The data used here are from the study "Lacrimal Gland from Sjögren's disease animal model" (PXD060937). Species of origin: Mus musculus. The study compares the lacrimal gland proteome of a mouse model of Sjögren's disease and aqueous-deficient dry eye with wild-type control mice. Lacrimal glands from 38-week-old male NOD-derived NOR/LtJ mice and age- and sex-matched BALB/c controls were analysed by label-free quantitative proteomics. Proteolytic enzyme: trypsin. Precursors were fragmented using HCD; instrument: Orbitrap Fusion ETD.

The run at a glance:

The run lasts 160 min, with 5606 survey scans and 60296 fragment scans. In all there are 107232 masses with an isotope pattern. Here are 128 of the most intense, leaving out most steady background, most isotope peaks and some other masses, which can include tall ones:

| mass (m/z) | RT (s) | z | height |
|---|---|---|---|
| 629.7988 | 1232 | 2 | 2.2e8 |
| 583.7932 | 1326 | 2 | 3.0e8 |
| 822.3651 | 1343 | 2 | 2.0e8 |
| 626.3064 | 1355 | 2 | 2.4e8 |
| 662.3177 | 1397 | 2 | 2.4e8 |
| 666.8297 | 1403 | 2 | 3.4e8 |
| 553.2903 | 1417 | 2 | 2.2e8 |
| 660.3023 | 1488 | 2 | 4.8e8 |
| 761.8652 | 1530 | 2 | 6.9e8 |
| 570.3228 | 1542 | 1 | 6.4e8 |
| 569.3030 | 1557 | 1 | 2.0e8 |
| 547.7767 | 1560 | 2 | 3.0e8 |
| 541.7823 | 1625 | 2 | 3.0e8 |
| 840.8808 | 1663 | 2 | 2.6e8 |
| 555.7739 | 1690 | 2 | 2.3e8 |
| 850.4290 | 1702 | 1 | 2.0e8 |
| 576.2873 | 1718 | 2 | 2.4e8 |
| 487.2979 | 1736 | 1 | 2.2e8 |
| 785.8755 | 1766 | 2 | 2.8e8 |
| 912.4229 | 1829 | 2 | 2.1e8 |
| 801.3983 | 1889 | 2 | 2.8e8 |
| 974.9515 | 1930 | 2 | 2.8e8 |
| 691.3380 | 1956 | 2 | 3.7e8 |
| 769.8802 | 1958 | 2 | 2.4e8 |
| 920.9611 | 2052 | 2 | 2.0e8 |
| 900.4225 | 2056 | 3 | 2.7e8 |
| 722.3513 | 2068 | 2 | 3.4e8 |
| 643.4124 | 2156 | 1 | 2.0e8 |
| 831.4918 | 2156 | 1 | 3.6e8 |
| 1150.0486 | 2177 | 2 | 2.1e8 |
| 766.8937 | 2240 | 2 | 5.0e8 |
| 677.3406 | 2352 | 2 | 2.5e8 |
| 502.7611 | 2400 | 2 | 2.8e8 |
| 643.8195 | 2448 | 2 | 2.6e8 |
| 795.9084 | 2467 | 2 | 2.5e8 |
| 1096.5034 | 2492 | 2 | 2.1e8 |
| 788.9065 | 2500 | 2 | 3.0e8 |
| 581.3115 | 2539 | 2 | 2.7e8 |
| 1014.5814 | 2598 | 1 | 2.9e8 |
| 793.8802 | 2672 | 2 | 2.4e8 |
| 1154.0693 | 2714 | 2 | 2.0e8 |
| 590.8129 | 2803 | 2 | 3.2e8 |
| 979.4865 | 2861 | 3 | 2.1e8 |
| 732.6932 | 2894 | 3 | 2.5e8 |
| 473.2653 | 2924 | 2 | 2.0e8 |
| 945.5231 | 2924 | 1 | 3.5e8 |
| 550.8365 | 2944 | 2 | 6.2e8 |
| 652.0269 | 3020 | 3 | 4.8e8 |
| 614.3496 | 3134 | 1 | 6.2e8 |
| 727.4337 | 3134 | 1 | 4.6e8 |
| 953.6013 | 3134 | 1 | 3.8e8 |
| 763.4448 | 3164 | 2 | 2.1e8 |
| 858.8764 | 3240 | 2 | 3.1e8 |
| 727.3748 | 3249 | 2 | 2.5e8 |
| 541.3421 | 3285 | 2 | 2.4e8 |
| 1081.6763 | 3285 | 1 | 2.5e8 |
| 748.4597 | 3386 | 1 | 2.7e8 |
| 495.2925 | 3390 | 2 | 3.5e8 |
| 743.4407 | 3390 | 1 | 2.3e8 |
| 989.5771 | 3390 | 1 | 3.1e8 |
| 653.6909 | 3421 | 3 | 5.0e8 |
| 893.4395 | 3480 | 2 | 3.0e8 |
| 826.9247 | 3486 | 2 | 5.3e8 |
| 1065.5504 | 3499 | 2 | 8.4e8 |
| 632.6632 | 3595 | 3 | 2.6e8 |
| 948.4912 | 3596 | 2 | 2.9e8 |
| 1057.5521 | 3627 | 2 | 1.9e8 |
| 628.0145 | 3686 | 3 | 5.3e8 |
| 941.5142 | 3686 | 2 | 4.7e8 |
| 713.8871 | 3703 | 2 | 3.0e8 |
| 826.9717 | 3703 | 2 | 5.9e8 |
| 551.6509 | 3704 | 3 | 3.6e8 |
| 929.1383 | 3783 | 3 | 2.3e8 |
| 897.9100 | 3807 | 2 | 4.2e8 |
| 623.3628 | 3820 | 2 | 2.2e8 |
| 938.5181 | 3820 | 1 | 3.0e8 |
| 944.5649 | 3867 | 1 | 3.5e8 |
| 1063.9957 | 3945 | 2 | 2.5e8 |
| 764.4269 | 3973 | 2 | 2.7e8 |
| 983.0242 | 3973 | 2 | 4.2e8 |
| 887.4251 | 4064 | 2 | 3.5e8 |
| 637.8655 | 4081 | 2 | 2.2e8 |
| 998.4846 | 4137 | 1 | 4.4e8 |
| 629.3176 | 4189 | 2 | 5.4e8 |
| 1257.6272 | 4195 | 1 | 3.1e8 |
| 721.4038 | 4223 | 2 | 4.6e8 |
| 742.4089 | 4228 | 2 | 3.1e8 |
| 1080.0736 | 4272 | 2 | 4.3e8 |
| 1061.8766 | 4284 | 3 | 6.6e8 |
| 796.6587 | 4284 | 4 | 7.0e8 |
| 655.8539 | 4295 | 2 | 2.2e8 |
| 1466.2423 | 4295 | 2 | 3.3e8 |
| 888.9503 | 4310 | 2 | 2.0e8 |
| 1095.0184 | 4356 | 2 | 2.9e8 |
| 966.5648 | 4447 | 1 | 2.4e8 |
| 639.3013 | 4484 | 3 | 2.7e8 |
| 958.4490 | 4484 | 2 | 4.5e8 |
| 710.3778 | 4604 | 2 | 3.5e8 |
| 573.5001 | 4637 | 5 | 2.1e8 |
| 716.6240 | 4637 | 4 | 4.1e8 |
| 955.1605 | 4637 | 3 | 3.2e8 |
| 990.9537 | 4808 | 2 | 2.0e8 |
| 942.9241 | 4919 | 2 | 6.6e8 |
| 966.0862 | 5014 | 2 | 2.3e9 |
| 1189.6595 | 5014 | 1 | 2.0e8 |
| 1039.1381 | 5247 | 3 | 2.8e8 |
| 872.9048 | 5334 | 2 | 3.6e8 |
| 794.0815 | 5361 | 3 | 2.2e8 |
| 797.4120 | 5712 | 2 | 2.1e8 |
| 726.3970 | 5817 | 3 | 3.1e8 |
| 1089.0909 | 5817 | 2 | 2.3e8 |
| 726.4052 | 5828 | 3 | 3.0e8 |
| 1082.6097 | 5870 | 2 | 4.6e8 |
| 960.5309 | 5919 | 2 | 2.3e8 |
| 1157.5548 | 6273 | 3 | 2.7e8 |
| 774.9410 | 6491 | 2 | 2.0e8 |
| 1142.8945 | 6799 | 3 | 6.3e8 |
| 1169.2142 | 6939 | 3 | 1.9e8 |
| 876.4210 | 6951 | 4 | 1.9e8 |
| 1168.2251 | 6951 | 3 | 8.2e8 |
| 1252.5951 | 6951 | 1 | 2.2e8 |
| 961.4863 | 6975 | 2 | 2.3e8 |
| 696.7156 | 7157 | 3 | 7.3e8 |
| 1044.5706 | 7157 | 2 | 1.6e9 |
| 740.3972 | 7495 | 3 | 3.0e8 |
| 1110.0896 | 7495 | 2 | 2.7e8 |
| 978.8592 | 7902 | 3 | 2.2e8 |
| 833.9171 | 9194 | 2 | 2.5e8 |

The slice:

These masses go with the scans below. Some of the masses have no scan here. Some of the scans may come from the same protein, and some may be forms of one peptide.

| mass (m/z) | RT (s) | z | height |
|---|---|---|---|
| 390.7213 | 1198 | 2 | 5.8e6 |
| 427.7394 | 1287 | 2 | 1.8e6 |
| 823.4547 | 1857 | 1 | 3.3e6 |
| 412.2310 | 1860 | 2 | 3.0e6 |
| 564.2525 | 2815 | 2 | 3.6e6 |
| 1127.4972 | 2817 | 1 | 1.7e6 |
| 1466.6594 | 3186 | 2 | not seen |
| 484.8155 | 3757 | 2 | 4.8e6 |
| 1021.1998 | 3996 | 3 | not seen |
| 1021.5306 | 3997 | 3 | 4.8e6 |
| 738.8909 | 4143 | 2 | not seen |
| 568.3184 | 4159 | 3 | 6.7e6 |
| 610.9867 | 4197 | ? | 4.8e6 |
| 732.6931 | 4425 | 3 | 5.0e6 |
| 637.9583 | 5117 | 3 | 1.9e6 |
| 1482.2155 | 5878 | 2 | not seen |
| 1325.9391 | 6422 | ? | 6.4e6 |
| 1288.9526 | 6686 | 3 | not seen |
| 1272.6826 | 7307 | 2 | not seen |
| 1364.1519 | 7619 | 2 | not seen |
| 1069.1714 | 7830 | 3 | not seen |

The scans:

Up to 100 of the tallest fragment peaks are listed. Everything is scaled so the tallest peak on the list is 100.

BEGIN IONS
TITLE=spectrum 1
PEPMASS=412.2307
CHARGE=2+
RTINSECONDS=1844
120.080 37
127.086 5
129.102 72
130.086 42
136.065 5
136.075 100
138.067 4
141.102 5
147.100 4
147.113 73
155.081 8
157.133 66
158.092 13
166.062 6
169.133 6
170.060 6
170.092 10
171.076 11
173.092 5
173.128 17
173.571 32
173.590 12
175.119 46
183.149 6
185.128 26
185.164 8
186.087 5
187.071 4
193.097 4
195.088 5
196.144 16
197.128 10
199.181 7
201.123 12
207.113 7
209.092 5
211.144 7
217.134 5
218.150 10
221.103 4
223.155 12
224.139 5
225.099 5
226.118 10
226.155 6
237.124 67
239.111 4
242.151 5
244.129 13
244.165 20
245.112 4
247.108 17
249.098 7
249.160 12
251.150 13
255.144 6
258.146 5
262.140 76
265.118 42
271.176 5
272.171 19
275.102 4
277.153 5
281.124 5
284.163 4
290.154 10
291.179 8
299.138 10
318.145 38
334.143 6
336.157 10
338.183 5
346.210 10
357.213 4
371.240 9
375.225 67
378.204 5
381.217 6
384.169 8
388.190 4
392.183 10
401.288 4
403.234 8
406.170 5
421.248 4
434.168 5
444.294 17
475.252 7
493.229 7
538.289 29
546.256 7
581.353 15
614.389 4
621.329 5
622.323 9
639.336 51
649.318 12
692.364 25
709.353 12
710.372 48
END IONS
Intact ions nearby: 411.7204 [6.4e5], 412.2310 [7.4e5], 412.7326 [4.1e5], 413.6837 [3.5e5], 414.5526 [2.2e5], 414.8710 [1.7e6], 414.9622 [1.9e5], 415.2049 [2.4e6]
What each peak is: y1 +K = 147.113, y2 +D = 262.140, y3 +L = 375.225, y4 +Y = 538.289, y5 +T = 639.336, y6 +A = 710.372, b2 +LA = 185.128, y1-H2O = 129.102, y1-NH3 = 130.086, y2-H2O = 244.129, y2-NH3 = 245.112, y3-H2O = 357.213, y5-H2O = 621.329, y6-H2O = 692.364, a2 = 157.133, int. AT-H2O = 155.081, int. AT = 173.092, int. TY-CO = 237.124, int. TY-H2O = 247.108, int. YL-CO = 249.160, int. TY = 265.118, int. YL = 277.153, int. ATY-H2O = 318.145, int. ATY = 336.157, int. TYL = 378.204, int. YLD = 392.183, int. TYLD = 493.229, Y immonium = 136.075
Proposed peptides: {"LATYLDK": "confident"}

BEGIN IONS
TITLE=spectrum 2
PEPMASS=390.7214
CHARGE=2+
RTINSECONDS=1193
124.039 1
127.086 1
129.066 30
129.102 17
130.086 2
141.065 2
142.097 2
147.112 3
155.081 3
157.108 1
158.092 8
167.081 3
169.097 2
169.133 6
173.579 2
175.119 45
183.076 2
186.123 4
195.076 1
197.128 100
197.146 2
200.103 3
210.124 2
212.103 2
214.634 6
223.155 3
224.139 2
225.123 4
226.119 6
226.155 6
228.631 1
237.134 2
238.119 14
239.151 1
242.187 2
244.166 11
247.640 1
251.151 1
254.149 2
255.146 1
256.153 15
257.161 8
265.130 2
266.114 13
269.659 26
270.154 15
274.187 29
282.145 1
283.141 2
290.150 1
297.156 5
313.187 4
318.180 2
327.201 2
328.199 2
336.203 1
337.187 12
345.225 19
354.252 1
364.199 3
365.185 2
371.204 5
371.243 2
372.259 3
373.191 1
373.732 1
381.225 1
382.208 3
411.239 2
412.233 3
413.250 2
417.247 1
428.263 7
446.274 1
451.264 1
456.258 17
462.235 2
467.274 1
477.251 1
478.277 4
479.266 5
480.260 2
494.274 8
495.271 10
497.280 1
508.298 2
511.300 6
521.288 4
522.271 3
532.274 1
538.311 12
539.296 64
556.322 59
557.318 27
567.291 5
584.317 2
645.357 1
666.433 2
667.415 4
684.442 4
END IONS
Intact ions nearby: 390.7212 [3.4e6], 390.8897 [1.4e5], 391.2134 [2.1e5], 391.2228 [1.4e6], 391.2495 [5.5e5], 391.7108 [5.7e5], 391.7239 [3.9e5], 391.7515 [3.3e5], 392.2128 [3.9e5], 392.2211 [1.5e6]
What each peak is: y1 +K = 147.112, y3 +SH = 371.204, y5 +AP = 539.296, y5(2+) = 270.154, b3 +QLA = 313.187, b5 +PS = 497.280, y1-H2O = 129.102, y1-NH3 = 130.086, y4-NH3(2+) = 226.119, y5-H2O = 521.288, y5-NH3 = 522.271, y6-NH3(2+) = 318.180, b2-H2O = 224.139, b2-NH3 = 225.123, b5-H2O = 479.266, prec-NH3(2+) = 382.208
Proposed peptides: {"QLAPSHK": "probable"}

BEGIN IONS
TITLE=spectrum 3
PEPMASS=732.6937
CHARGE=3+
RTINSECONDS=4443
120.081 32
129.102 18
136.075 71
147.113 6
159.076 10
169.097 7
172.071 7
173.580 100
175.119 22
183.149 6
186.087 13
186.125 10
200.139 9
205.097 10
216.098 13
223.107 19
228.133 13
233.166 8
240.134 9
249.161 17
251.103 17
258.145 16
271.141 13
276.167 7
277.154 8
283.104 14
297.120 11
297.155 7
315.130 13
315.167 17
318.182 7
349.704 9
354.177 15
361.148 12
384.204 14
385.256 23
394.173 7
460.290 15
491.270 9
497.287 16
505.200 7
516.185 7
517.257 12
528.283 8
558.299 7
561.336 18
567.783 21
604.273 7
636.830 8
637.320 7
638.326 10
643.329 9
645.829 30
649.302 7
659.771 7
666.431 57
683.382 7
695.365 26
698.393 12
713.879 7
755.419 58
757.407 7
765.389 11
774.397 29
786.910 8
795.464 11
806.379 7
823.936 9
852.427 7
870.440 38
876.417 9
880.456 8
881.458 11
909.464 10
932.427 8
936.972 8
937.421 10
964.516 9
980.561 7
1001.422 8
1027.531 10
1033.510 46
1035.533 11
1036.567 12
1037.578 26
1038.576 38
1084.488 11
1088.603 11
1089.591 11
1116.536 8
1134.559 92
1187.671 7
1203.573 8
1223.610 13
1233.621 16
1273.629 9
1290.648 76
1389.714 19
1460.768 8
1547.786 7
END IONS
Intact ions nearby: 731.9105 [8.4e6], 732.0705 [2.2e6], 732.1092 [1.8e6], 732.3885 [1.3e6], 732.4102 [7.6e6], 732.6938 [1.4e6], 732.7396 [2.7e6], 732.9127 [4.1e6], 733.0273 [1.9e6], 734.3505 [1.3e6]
What each peak is: none
Proposed peptides: no reliable match

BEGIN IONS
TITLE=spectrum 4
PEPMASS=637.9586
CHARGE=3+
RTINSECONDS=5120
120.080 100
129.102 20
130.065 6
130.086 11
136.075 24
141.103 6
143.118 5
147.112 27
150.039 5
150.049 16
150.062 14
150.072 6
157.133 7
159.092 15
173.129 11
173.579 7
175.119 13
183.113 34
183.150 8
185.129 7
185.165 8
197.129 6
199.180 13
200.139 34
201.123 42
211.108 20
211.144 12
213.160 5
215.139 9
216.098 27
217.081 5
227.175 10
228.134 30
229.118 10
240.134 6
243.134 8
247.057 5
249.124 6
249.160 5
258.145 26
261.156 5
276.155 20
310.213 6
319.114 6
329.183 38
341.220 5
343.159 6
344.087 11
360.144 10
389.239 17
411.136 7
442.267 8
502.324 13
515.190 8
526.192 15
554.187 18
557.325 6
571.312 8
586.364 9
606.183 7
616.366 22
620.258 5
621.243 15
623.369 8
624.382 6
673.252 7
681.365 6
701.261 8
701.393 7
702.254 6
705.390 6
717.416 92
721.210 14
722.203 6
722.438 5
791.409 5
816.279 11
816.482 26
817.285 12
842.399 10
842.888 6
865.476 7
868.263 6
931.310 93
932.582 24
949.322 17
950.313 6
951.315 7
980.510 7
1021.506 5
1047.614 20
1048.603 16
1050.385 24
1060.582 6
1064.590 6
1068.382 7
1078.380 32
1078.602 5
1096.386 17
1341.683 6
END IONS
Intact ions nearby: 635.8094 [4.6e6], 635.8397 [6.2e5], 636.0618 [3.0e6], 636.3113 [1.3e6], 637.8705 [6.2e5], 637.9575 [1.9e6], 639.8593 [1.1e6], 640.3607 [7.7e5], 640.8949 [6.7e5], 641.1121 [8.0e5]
What each peak is: y1 +K = 147.112, y2 +E = 276.155, y3 +I = 389.239, y4 +L = 502.324, y5 +N = 616.366, y6 +T = 717.416, y7 +V = 816.482, b2 +EV = 229.118, b8 = 949.322, b9 +F = 1096.386, y1-H2O = 129.102, y1-NH3 = 130.086, b2-H2O = 211.108, b5-H2O = 554.187, b7-H2O = 816.279, b8-H2O = 931.310, b9-H2O = 1078.380, a2 = 201.123, a3 = 258.145, int. LI-CO = 199.180, int. NL-CO = 200.139, int. IE-CO = 215.139, int. TN = 216.098, int. LI = 227.175, int. NL = 228.134, int. IE = 243.134, int. TNL = 329.183, int. NLI = 341.220, int. GC[+45.9877]H = 344.087, int. TNLI = 442.267, int. HFDD = 515.190, F immonium = 120.080
Proposed peptides: {"EVGC[+45.9877]HFDDFVTNLIEK": "confident"}

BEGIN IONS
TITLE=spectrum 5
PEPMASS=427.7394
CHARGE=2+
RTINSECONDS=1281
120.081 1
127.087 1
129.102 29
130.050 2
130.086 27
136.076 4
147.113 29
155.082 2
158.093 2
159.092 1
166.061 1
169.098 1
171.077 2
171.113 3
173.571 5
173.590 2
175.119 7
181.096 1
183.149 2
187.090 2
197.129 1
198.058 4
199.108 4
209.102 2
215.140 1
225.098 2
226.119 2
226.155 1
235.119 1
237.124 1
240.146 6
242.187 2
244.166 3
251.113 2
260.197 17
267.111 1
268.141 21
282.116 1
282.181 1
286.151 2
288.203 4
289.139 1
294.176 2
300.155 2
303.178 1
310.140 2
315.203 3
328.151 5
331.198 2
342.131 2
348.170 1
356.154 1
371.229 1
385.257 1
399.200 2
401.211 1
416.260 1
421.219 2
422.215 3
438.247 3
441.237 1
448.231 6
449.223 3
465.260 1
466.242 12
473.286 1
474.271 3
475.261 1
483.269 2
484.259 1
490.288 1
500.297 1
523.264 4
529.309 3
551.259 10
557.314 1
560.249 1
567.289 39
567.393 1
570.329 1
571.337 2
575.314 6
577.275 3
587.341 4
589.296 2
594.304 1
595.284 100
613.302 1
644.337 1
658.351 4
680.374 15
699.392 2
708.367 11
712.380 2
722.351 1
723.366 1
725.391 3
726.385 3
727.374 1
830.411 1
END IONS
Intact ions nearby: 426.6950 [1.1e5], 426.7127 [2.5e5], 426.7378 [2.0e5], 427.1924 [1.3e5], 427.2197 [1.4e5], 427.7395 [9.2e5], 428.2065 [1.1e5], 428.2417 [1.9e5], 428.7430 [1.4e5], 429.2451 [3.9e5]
What each peak is: y1 +K = 147.113, y2 +I = 260.197, y4 +TE = 490.288, y5 +P = 587.341, y5(2+) = 294.176, b2 +[-17.0265]-QR = 268.141, b4 +PT = 466.242, b5 +E = 595.284, b6 +I = 708.367, y1-H2O = 129.102, y1-NH3 = 130.086, y2-H2O = 242.187, y3-H2O = 371.229, b2-NH3 = 251.113, b3-NH3 = 348.170, b4-H2O = 448.231, b5-H2O = 577.275, b5-H2O(2+) = 289.139, a2 = 240.146, a4 = 438.247, a5 = 567.289, a6 = 680.374, int. PT-CO = 171.113, int. PT-H2O = 181.096, int. PT = 199.108, int. PTE-H2O = 310.140, int. PTE = 328.151, int. PTEI = 441.237
Proposed peptides: {"[-17.0265]-QRPTEIK": "confident"}

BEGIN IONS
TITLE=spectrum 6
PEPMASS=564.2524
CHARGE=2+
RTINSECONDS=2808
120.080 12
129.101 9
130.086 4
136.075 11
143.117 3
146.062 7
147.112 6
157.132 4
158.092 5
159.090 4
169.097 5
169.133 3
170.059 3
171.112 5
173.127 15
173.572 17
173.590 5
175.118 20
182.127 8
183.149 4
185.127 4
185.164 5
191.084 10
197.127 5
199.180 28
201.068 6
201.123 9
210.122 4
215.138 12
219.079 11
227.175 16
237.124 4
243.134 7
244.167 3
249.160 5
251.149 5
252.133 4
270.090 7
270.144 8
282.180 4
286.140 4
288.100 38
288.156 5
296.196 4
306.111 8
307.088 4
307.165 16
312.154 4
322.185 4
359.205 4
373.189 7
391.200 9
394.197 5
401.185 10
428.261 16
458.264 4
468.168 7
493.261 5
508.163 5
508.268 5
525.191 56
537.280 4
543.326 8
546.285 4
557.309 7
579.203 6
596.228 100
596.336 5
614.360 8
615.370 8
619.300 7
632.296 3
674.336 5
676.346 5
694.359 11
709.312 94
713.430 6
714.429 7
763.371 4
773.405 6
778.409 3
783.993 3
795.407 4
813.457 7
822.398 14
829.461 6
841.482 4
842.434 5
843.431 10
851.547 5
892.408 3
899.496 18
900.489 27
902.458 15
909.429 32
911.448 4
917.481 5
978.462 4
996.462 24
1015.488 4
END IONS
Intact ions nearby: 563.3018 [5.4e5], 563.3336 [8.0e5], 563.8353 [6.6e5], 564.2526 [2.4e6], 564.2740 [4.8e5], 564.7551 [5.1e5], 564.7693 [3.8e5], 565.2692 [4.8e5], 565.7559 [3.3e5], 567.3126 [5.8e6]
What each peak is: y1 +R = 175.118, y4 +GSC[+45.9877] = 468.168, y5 +G = 525.191, y6 +A = 596.228, y7 +L = 709.312, y8 +I = 822.398, y9 +S = 909.429, y10 +S = 996.462, b2 +MS = 219.079, b3 +S = 306.111, y1-NH3 = 158.092, y2-NH3 = 307.088, y5-NH3 = 508.163, y6-NH3 = 579.203, y9-NH3 = 892.408, b2-H2O = 201.068, b3-H2O = 288.100, b4-H2O = 401.185, a2 = 191.084, int. LA-CO = 157.132, int. SI-CO = 173.127, int. LA = 185.127, int. IL-CO = 199.180, int. SI = 201.123, int. IL = 227.175, int. SSI-H2O = 270.144, int. SSI = 288.156
Proposed peptides: {"MSSILAGGSC[+45.9877]R": "confident"}

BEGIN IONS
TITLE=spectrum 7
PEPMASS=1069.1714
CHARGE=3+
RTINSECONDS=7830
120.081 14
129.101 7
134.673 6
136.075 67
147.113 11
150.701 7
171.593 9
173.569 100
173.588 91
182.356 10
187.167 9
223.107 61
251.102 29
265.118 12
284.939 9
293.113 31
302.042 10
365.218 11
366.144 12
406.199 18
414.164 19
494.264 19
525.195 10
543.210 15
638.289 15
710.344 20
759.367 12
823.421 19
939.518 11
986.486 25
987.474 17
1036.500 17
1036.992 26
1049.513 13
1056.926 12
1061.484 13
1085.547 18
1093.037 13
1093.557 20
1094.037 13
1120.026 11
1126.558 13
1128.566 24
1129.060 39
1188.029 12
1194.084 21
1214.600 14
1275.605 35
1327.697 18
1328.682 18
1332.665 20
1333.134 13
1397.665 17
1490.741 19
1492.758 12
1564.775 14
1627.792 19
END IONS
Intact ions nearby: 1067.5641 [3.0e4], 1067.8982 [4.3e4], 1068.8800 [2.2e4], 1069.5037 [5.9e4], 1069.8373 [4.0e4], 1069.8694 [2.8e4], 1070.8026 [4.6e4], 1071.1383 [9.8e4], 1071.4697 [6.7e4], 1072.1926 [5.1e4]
What each peak is: y1 +K = 147.113, y3 +FA = 365.218, y4 +E = 494.264, y6 +TD = 710.344, y7 +L = 823.421, y8 +Y = 986.486, y9 +V = 1085.547, y10 +E = 1214.600, y11 +L = 1327.697, y12 +Y = 1490.741, y13 +H = 1627.792, y17(2+) = 1036.500, y18(2+) +I = 1093.037, y19(2+) +A = 1128.566, y20(2+) +M = 1194.084, y21(2+) +Y = 1275.605, b2 +SY = 251.102, b3 +Y = 414.164, b4 +E = 543.210, y1-H2O = 129.101, y19-NH3(2+) = 1120.026, b4-H2O = 525.195, b5-H2O = 638.289, a2 = 223.107, int. YE-CO = 265.118, int. YE = 293.113, int. YEL = 406.199, F immonium = 120.081, Y immonium = 136.075, y19(2+) iso1 = 1129.060
Proposed peptides: {"SYYELYMAISDELHYLEVYLTDEFAK": "confident"}

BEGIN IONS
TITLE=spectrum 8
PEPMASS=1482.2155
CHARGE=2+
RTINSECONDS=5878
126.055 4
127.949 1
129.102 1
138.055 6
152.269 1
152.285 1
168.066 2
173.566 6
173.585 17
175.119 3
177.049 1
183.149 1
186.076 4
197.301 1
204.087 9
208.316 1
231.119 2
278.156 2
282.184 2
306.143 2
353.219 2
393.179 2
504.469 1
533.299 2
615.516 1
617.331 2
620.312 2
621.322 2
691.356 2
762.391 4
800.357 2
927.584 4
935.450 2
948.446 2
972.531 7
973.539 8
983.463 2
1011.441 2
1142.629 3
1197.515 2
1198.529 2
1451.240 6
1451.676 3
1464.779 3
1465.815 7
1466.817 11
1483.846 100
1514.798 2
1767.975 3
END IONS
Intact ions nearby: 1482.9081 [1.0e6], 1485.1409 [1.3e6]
What each peak is: y2 +MK = 278.156, y3 +D = 393.179, y5 +IN = 620.312, y6 +A = 691.356, y7 +A = 762.391, y9 +PI = 972.531, y11 +GL = 1142.629, b8 = 1011.441, b9 +W = 1197.515, y1-H2O = 129.102, y9 iso1 = 973.539
Proposed peptides: {"DYLM[+15.9949]STHFWGPVANWGLPIAAINDMK": "probable"}

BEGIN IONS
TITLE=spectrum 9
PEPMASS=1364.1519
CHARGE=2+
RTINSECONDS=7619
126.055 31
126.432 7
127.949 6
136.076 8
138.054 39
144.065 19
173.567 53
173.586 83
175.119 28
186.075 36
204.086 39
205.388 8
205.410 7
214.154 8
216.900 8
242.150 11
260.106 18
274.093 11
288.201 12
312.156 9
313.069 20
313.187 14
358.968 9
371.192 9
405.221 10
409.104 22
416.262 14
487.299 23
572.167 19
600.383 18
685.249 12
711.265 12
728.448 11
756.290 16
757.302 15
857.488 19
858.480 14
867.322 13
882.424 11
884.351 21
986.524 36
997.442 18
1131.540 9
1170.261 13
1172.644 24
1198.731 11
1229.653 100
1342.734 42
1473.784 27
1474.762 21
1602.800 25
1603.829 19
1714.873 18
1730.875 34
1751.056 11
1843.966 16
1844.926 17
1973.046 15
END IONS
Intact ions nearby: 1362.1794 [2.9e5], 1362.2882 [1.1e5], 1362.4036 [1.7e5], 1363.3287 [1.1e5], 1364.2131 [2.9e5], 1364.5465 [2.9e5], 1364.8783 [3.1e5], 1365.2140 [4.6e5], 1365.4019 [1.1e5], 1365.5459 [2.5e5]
What each peak is: y1 +R = 175.119, y2 +L = 288.201, y3 +Q = 416.262, y4 +A = 487.299, y5 +L = 600.383, y6 +Q = 728.448, y7 +E = 857.488, y8 +E = 986.524, y10 +SV = 1172.644, y11 +G = 1229.653, y12 +I = 1342.734, y13 +M = 1473.784, y14 +E = 1602.800, y15 +Q = 1730.875, y16 +I = 1843.966, b2 +YC[+45.9877] = 313.069, b4 +MQ = 572.167, b5 +L = 685.249, b6 +A = 756.290, b7 +Q = 884.351, b8 +I = 997.442, b7-NH3 = 867.322, int. QL-CO = 214.154, int. QL = 242.150, int. MQ = 260.106, int. QLA = 313.187, int. IQE = 371.192, int. C[+45.9877]MQ = 409.104, Y immonium = 136.076
Proposed peptides: {"YC[+45.9877]MQLAQIQEMIGSVEEQLAQLR": "confident"}

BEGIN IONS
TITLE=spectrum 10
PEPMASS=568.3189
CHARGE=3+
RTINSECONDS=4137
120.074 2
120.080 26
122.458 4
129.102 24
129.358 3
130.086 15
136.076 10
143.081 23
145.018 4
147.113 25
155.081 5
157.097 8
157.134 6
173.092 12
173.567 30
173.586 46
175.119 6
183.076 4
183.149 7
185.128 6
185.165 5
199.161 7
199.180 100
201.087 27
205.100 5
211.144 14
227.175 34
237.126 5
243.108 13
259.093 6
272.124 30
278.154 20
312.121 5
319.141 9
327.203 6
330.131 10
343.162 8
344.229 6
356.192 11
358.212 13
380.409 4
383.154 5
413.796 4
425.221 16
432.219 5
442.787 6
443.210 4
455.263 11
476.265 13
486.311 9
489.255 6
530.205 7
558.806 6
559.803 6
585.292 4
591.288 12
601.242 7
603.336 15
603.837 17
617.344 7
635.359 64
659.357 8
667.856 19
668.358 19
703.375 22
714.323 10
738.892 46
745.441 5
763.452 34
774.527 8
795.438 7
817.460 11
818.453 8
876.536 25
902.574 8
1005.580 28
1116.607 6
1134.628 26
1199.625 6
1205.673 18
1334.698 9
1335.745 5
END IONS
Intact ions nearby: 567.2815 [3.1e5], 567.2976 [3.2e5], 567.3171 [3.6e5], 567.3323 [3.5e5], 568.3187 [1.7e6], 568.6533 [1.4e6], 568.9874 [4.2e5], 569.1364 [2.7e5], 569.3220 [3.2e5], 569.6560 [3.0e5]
What each peak is: y1 +K = 147.113, y2 +M = 278.154, y3 +F = 425.221, y5 +PL = 635.359, y6 +K = 763.452, y7 +L = 876.536, y8 +E = 1005.580, y9 +E = 1134.628, y10 +A = 1205.673, y10(2+) = 603.336, y11 +E = 1334.698, y11(2+) = 667.856, y12(2+) +A = 703.375, y13(2+) +A = 738.892, y14(2+) +L = 795.438, b2 +LL = 227.175, y1-H2O = 129.102, y1-NH3 = 130.086, y9-H2O = 1116.607, y9-H2O(2+) = 558.806, a2 = 199.180, int. AA = 143.081, int. LA-CO = 157.134, int. AE-CO = 173.092, int. AE-H2O = 183.076, int. PL-CO = 183.149, int. LA = 185.128, int. AE = 201.087, int. PL = 211.144, int. EE = 259.093, int. AAE = 272.124, int. EAE-H2O = 312.121, int. EAE = 330.131, int. AAEA = 343.162, int. PLF = 358.212, int. KPLF = 486.311, int. PLFM = 489.255, F immonium = 120.080, y10(2+) iso1 = 603.837, y11(2+) iso1 = 668.358
Proposed peptides: {"LLAAEAEELKPLFMK": "confident"}

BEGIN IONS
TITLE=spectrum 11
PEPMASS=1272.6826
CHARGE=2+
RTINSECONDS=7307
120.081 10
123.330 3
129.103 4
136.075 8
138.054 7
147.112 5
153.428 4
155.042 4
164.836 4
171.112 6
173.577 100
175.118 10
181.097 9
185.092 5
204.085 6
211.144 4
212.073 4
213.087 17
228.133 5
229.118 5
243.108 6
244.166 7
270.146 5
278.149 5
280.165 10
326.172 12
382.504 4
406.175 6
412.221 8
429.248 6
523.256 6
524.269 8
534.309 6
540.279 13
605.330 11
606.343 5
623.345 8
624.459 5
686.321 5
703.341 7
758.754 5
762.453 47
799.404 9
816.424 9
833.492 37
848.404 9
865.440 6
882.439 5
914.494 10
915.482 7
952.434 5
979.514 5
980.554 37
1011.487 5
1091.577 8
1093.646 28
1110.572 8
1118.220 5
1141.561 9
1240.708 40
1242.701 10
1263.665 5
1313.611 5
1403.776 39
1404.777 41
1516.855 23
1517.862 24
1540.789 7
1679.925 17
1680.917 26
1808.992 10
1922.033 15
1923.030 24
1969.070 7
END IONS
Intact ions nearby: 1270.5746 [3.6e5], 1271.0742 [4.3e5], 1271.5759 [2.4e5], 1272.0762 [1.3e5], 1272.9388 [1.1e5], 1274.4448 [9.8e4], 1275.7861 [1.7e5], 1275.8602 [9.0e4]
What each peak is: y1 +R = 175.118, y6 = 762.453, y7 +A = 833.492, y8 +F = 980.554, y9 +L = 1093.646, y10 +F = 1240.708, y11 +Y = 1403.776, y12 +L = 1516.855, y13 +Y = 1679.925, y15 +NQ = 1922.033, b2 +DP = 213.087, b3 +L = 326.172, b5 +PT = 524.269, b6 +V = 623.345, b8 +NQ = 865.440, b6-H2O = 605.330, b8-NH3 = 848.404, b9-NH3 = 1011.487, a2 = 185.092, prec-H2O(2+) = 1263.665, int. PL = 211.144, int. NQ = 243.108, int. APT = 270.146, int. NQY = 406.175, int. PTVN = 412.221, int. LFAP = 429.248, int. PTVNQ = 540.279, int. PTVNQY = 703.341, F immonium = 120.081, Y immonium = 136.075, y11 iso1 = 1404.777, y12 iso1 = 1517.862, y13 iso1 = 1680.917, y15 iso1 = 1923.030
Proposed peptides: {"DPLPTVNQYLYFLFAPTLIYR": "confident"}

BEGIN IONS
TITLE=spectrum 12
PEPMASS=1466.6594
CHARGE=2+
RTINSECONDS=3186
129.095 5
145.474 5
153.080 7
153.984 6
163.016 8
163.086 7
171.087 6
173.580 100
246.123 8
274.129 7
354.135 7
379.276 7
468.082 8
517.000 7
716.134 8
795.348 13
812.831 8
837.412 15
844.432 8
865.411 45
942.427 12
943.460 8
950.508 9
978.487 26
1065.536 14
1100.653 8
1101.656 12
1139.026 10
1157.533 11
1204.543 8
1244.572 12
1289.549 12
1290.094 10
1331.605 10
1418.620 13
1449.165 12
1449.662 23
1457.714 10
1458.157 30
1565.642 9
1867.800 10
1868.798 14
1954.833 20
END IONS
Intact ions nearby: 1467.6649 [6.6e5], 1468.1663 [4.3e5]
What each peak is: y8 = 795.348, y9 +F = 942.427, y11 +SQ = 1157.533, y12 +S = 1244.572, y13 +S = 1331.605, y14 +S = 1418.620, y18 = 1867.800, y19 +S = 1954.833, b8 = 865.411, b9 +L = 978.487, b10 +S = 1065.536, a8 = 837.412, prec-NH3(2+) = 1458.157, y18 iso1 = 1868.798
Proposed peptides: {"LLEGEDAHLSSSQFSSSSQFSSGSQSSR": "probable"}

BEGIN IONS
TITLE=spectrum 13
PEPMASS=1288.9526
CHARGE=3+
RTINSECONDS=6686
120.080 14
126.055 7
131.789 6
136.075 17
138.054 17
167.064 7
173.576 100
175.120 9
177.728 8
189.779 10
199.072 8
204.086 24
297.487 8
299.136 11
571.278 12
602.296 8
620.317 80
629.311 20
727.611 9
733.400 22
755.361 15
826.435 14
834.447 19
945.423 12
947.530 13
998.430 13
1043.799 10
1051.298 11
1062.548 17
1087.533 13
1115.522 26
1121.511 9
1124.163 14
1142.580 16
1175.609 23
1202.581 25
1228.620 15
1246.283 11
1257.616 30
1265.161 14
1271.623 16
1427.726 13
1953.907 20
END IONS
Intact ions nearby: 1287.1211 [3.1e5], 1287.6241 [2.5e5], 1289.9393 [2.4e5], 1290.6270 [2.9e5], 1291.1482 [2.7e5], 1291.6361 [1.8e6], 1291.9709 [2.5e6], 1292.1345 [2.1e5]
What each peak is: y1 +R = 175.120, y5 = 620.317, y6 +L = 733.400, y7 +T = 834.447, y8 +L = 947.530, y9 +D = 1062.548, b8 = 998.430, y5-H2O = 602.296, int. PSN = 299.136, F immonium = 120.080, Y immonium = 136.075
Proposed peptides: {"SYNDLNQYPVFPWVITNYESEELDLTLPSNFR via the M+1 peak": "possible"}

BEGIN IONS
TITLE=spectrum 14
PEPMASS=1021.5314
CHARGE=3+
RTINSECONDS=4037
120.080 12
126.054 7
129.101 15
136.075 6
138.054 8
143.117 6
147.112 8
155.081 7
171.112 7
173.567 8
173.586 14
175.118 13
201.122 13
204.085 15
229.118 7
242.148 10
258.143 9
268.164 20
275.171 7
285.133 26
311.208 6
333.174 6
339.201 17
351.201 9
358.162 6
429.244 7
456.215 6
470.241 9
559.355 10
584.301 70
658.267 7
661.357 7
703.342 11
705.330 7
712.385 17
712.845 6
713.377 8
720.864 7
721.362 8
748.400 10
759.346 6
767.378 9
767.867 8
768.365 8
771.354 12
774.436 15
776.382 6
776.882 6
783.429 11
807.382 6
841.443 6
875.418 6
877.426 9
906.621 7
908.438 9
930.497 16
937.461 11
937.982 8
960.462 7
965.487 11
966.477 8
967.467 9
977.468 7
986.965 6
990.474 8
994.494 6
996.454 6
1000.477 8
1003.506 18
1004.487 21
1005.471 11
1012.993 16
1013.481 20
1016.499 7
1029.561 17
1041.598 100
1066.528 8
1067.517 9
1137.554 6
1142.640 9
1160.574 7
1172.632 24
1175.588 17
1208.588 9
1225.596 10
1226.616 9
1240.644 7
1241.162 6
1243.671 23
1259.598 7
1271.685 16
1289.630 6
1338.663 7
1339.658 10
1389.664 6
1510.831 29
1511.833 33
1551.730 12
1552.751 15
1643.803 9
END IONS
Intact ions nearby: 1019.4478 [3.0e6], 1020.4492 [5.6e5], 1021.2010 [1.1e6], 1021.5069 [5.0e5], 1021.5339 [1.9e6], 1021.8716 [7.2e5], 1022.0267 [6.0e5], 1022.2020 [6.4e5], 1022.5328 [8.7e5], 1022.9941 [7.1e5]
What each peak is: y1 +R = 175.118, y6 = 661.357, y7 +I = 774.436, y10 +PAV = 1041.598, y11 +M = 1172.632, y12 +A = 1243.671, y15 +PGL = 1510.831, b9 = 967.467, b10 +V = 1066.528, b11 +A = 1137.554, b12 +A = 1208.588, b15 +NTQ = 1551.730, b15(2+) = 776.382, b14-H2O(2+) = 703.342, b15-H2O(2+) = 767.378, b15-NH3(2+) = 767.867, int. VAA = 242.148, int. PGL = 268.164, int. PGLA = 339.201, int. PGLAM = 470.241, F immonium = 120.080, b15-NH3(2+) iso1 = 768.365, b15(2+) iso1 = 776.882, y15 iso1 = 1511.833
Proposed peptides: {"FPSNSPVTHVAANTQPGLAMPAVITVTANR via the M+1 peak": "likely", "FPSNSPVTHVAAN[+0.9840]TQPGLAMPAVITVTANR": "unlikely"}
A deamidated peptide is hard to tell from a heavier isotope of the unmodified one.

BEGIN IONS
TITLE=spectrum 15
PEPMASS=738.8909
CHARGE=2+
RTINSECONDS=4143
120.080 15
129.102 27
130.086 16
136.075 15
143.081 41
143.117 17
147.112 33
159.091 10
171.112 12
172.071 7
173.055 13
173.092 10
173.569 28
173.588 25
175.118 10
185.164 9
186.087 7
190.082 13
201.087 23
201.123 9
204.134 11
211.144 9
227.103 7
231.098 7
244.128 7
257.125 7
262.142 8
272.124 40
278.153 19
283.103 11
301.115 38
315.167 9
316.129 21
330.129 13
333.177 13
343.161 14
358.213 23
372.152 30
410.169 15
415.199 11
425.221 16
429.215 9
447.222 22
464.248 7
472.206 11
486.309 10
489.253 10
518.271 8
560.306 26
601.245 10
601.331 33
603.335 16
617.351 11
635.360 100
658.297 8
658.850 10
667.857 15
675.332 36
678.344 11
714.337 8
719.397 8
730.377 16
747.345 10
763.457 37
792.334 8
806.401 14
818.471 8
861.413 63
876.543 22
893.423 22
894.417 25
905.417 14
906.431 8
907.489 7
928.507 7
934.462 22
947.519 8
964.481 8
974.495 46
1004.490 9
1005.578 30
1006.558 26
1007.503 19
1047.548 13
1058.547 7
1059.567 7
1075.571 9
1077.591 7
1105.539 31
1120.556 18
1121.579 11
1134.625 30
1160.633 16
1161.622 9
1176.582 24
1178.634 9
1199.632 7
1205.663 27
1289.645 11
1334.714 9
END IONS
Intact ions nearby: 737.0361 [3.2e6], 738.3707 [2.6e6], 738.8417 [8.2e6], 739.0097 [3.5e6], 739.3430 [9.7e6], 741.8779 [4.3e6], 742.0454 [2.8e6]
Against scan 10, the neutral mass is about 226.17 Da lighter. The peaks in common include that scan's y6, y7, y8, y9, y10, y10(2+), y11 and y11(2+).
What each peak is: y1 +K = 147.112, y2 +M = 278.153, y3 +F = 425.221, y5 +PL = 635.360, y6 +K = 763.457, y7 +L = 876.543, y8 +E = 1005.578, y9 +E = 1134.625, y10 +A = 1205.663, y10(2+) = 603.335, y11 +E = 1334.714, y11(2+) = 667.857, b2 +AA = 143.081, b3 +E = 272.124, b4 +A = 343.161, b5 +E = 472.206, b6 +E = 601.245, b7 +L = 714.337, b11 = 1199.632, y1-H2O = 129.102, y1-NH3 = 130.086, y11-H2O(2+) = 658.850, b10-NH3(2+) = 518.271, a3 = 244.128, a4 = 315.167, prec-NH3(2+) = 730.377, int. EAE = 330.129, int. PLF = 358.213, int. KPLF = 486.309, int. PLFM = 489.253, F immonium = 120.080
Proposed peptides: {"AAEAEELKPLFMK": "confident"}

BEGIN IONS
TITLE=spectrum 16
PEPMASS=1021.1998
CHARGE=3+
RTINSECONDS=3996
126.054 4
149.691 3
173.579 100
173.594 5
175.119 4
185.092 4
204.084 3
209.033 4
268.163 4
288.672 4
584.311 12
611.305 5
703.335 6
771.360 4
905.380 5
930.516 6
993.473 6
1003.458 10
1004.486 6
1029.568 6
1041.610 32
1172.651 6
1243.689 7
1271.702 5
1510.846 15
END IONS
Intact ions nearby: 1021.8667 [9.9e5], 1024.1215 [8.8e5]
What each peak is: y1 +R = 175.119, y10 = 1041.610, y11 +M = 1172.651, y12 +A = 1243.689, y15 +PGL = 1510.846
Proposed peptides: {"FPSNSPVTHVAANTQPGLAMPAVITVTANR": "possible"}

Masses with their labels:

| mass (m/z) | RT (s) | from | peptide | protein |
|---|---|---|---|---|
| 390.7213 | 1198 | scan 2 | QLAPSHK | Lrba |
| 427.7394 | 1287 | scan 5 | [-17.0265]-QRPTEIK | Krt14 (or a close relative), a contaminant |
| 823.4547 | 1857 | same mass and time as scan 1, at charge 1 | LATYLDK | Krt14 (or a close relative), a contaminant |
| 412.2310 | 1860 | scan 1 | LATYLDK | Krt14 (or a close relative), a contaminant |
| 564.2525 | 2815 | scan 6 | MSSILAGGSC[+45.9877]R | Krt14 (or a close relative), a contaminant |
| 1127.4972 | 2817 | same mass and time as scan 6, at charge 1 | MSSILAGGSC[+45.9877]R | Krt14 (or a close relative), a contaminant |
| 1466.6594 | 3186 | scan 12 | LLEGEDAHLSSSQFSSSSQFSSGSQSSR | Krt14 (or a close relative), a contaminant |
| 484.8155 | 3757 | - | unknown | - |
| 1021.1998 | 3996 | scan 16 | FPSNSPVTHVAANTQPGLAMPAVITVTANR (uncertain) | Lrba, if the peptide is right |
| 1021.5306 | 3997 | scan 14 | FPSNSPVTHVAANTQPGLAMPAVITVTANR via the M+1 peak (uncertain) | Lrba |
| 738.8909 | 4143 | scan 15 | AAEAEELKPLFMK | Soat1 |
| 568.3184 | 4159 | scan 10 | LLAAEAEELKPLFMK | Soat1 |
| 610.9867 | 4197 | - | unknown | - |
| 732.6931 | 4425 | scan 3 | unknown | - |
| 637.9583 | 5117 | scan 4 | EVGC[+45.9877]HFDDFVTNLIEK | Soat1 |
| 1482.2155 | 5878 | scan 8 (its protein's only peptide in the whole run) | DYLM[+15.9949]STHFWGPVANWGLPIAAINDMK | Mpc1 (rests on one peptide) |
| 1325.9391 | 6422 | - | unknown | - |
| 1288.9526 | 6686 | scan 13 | SYNDLNQYPVFPWVITNYESEELDLTLPSNFR via the M+1 peak (uncertain) | Lrba, if the peptide is right |
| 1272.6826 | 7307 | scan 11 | DPLPTVNQYLYFLFAPTLIYR | Soat1 |
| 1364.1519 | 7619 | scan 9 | YC[+45.9877]MQLAQIQEMIGSVEEQLAQLR | Krt14 (or a close relative), a contaminant |
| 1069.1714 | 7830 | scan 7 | SYYELYMAISDELHYLEVYLTDEFAK | Vps35 |

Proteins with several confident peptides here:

- Scans 1, 5, 6, 9 and 12: 5 peptides of Keratin, type I cytoskeletal 14 (Krt14, Q61781), a common contaminant. These scans cover residues 27-37, 132-138, 160-166, 372-394 and 424-451 of its 484 residues. 3 of the peptides could also come from a close relative.
- Scans 2 and 14: 2 peptides of Lipopolysaccharide-responsive and beige-like anchor protein (Lrba, Q9ESE1). These scans cover residues 1786-1792 and 2507-2536 of its 2856 residues. Scans 13 and 16 may belong here too.
- Scans 4, 10, 11 and 15: 4 peptides of Sterol O-acyltransferase 1 (Soat1, Q61263). These scans cover residues 43-73 and 279-299 of its 540 residues.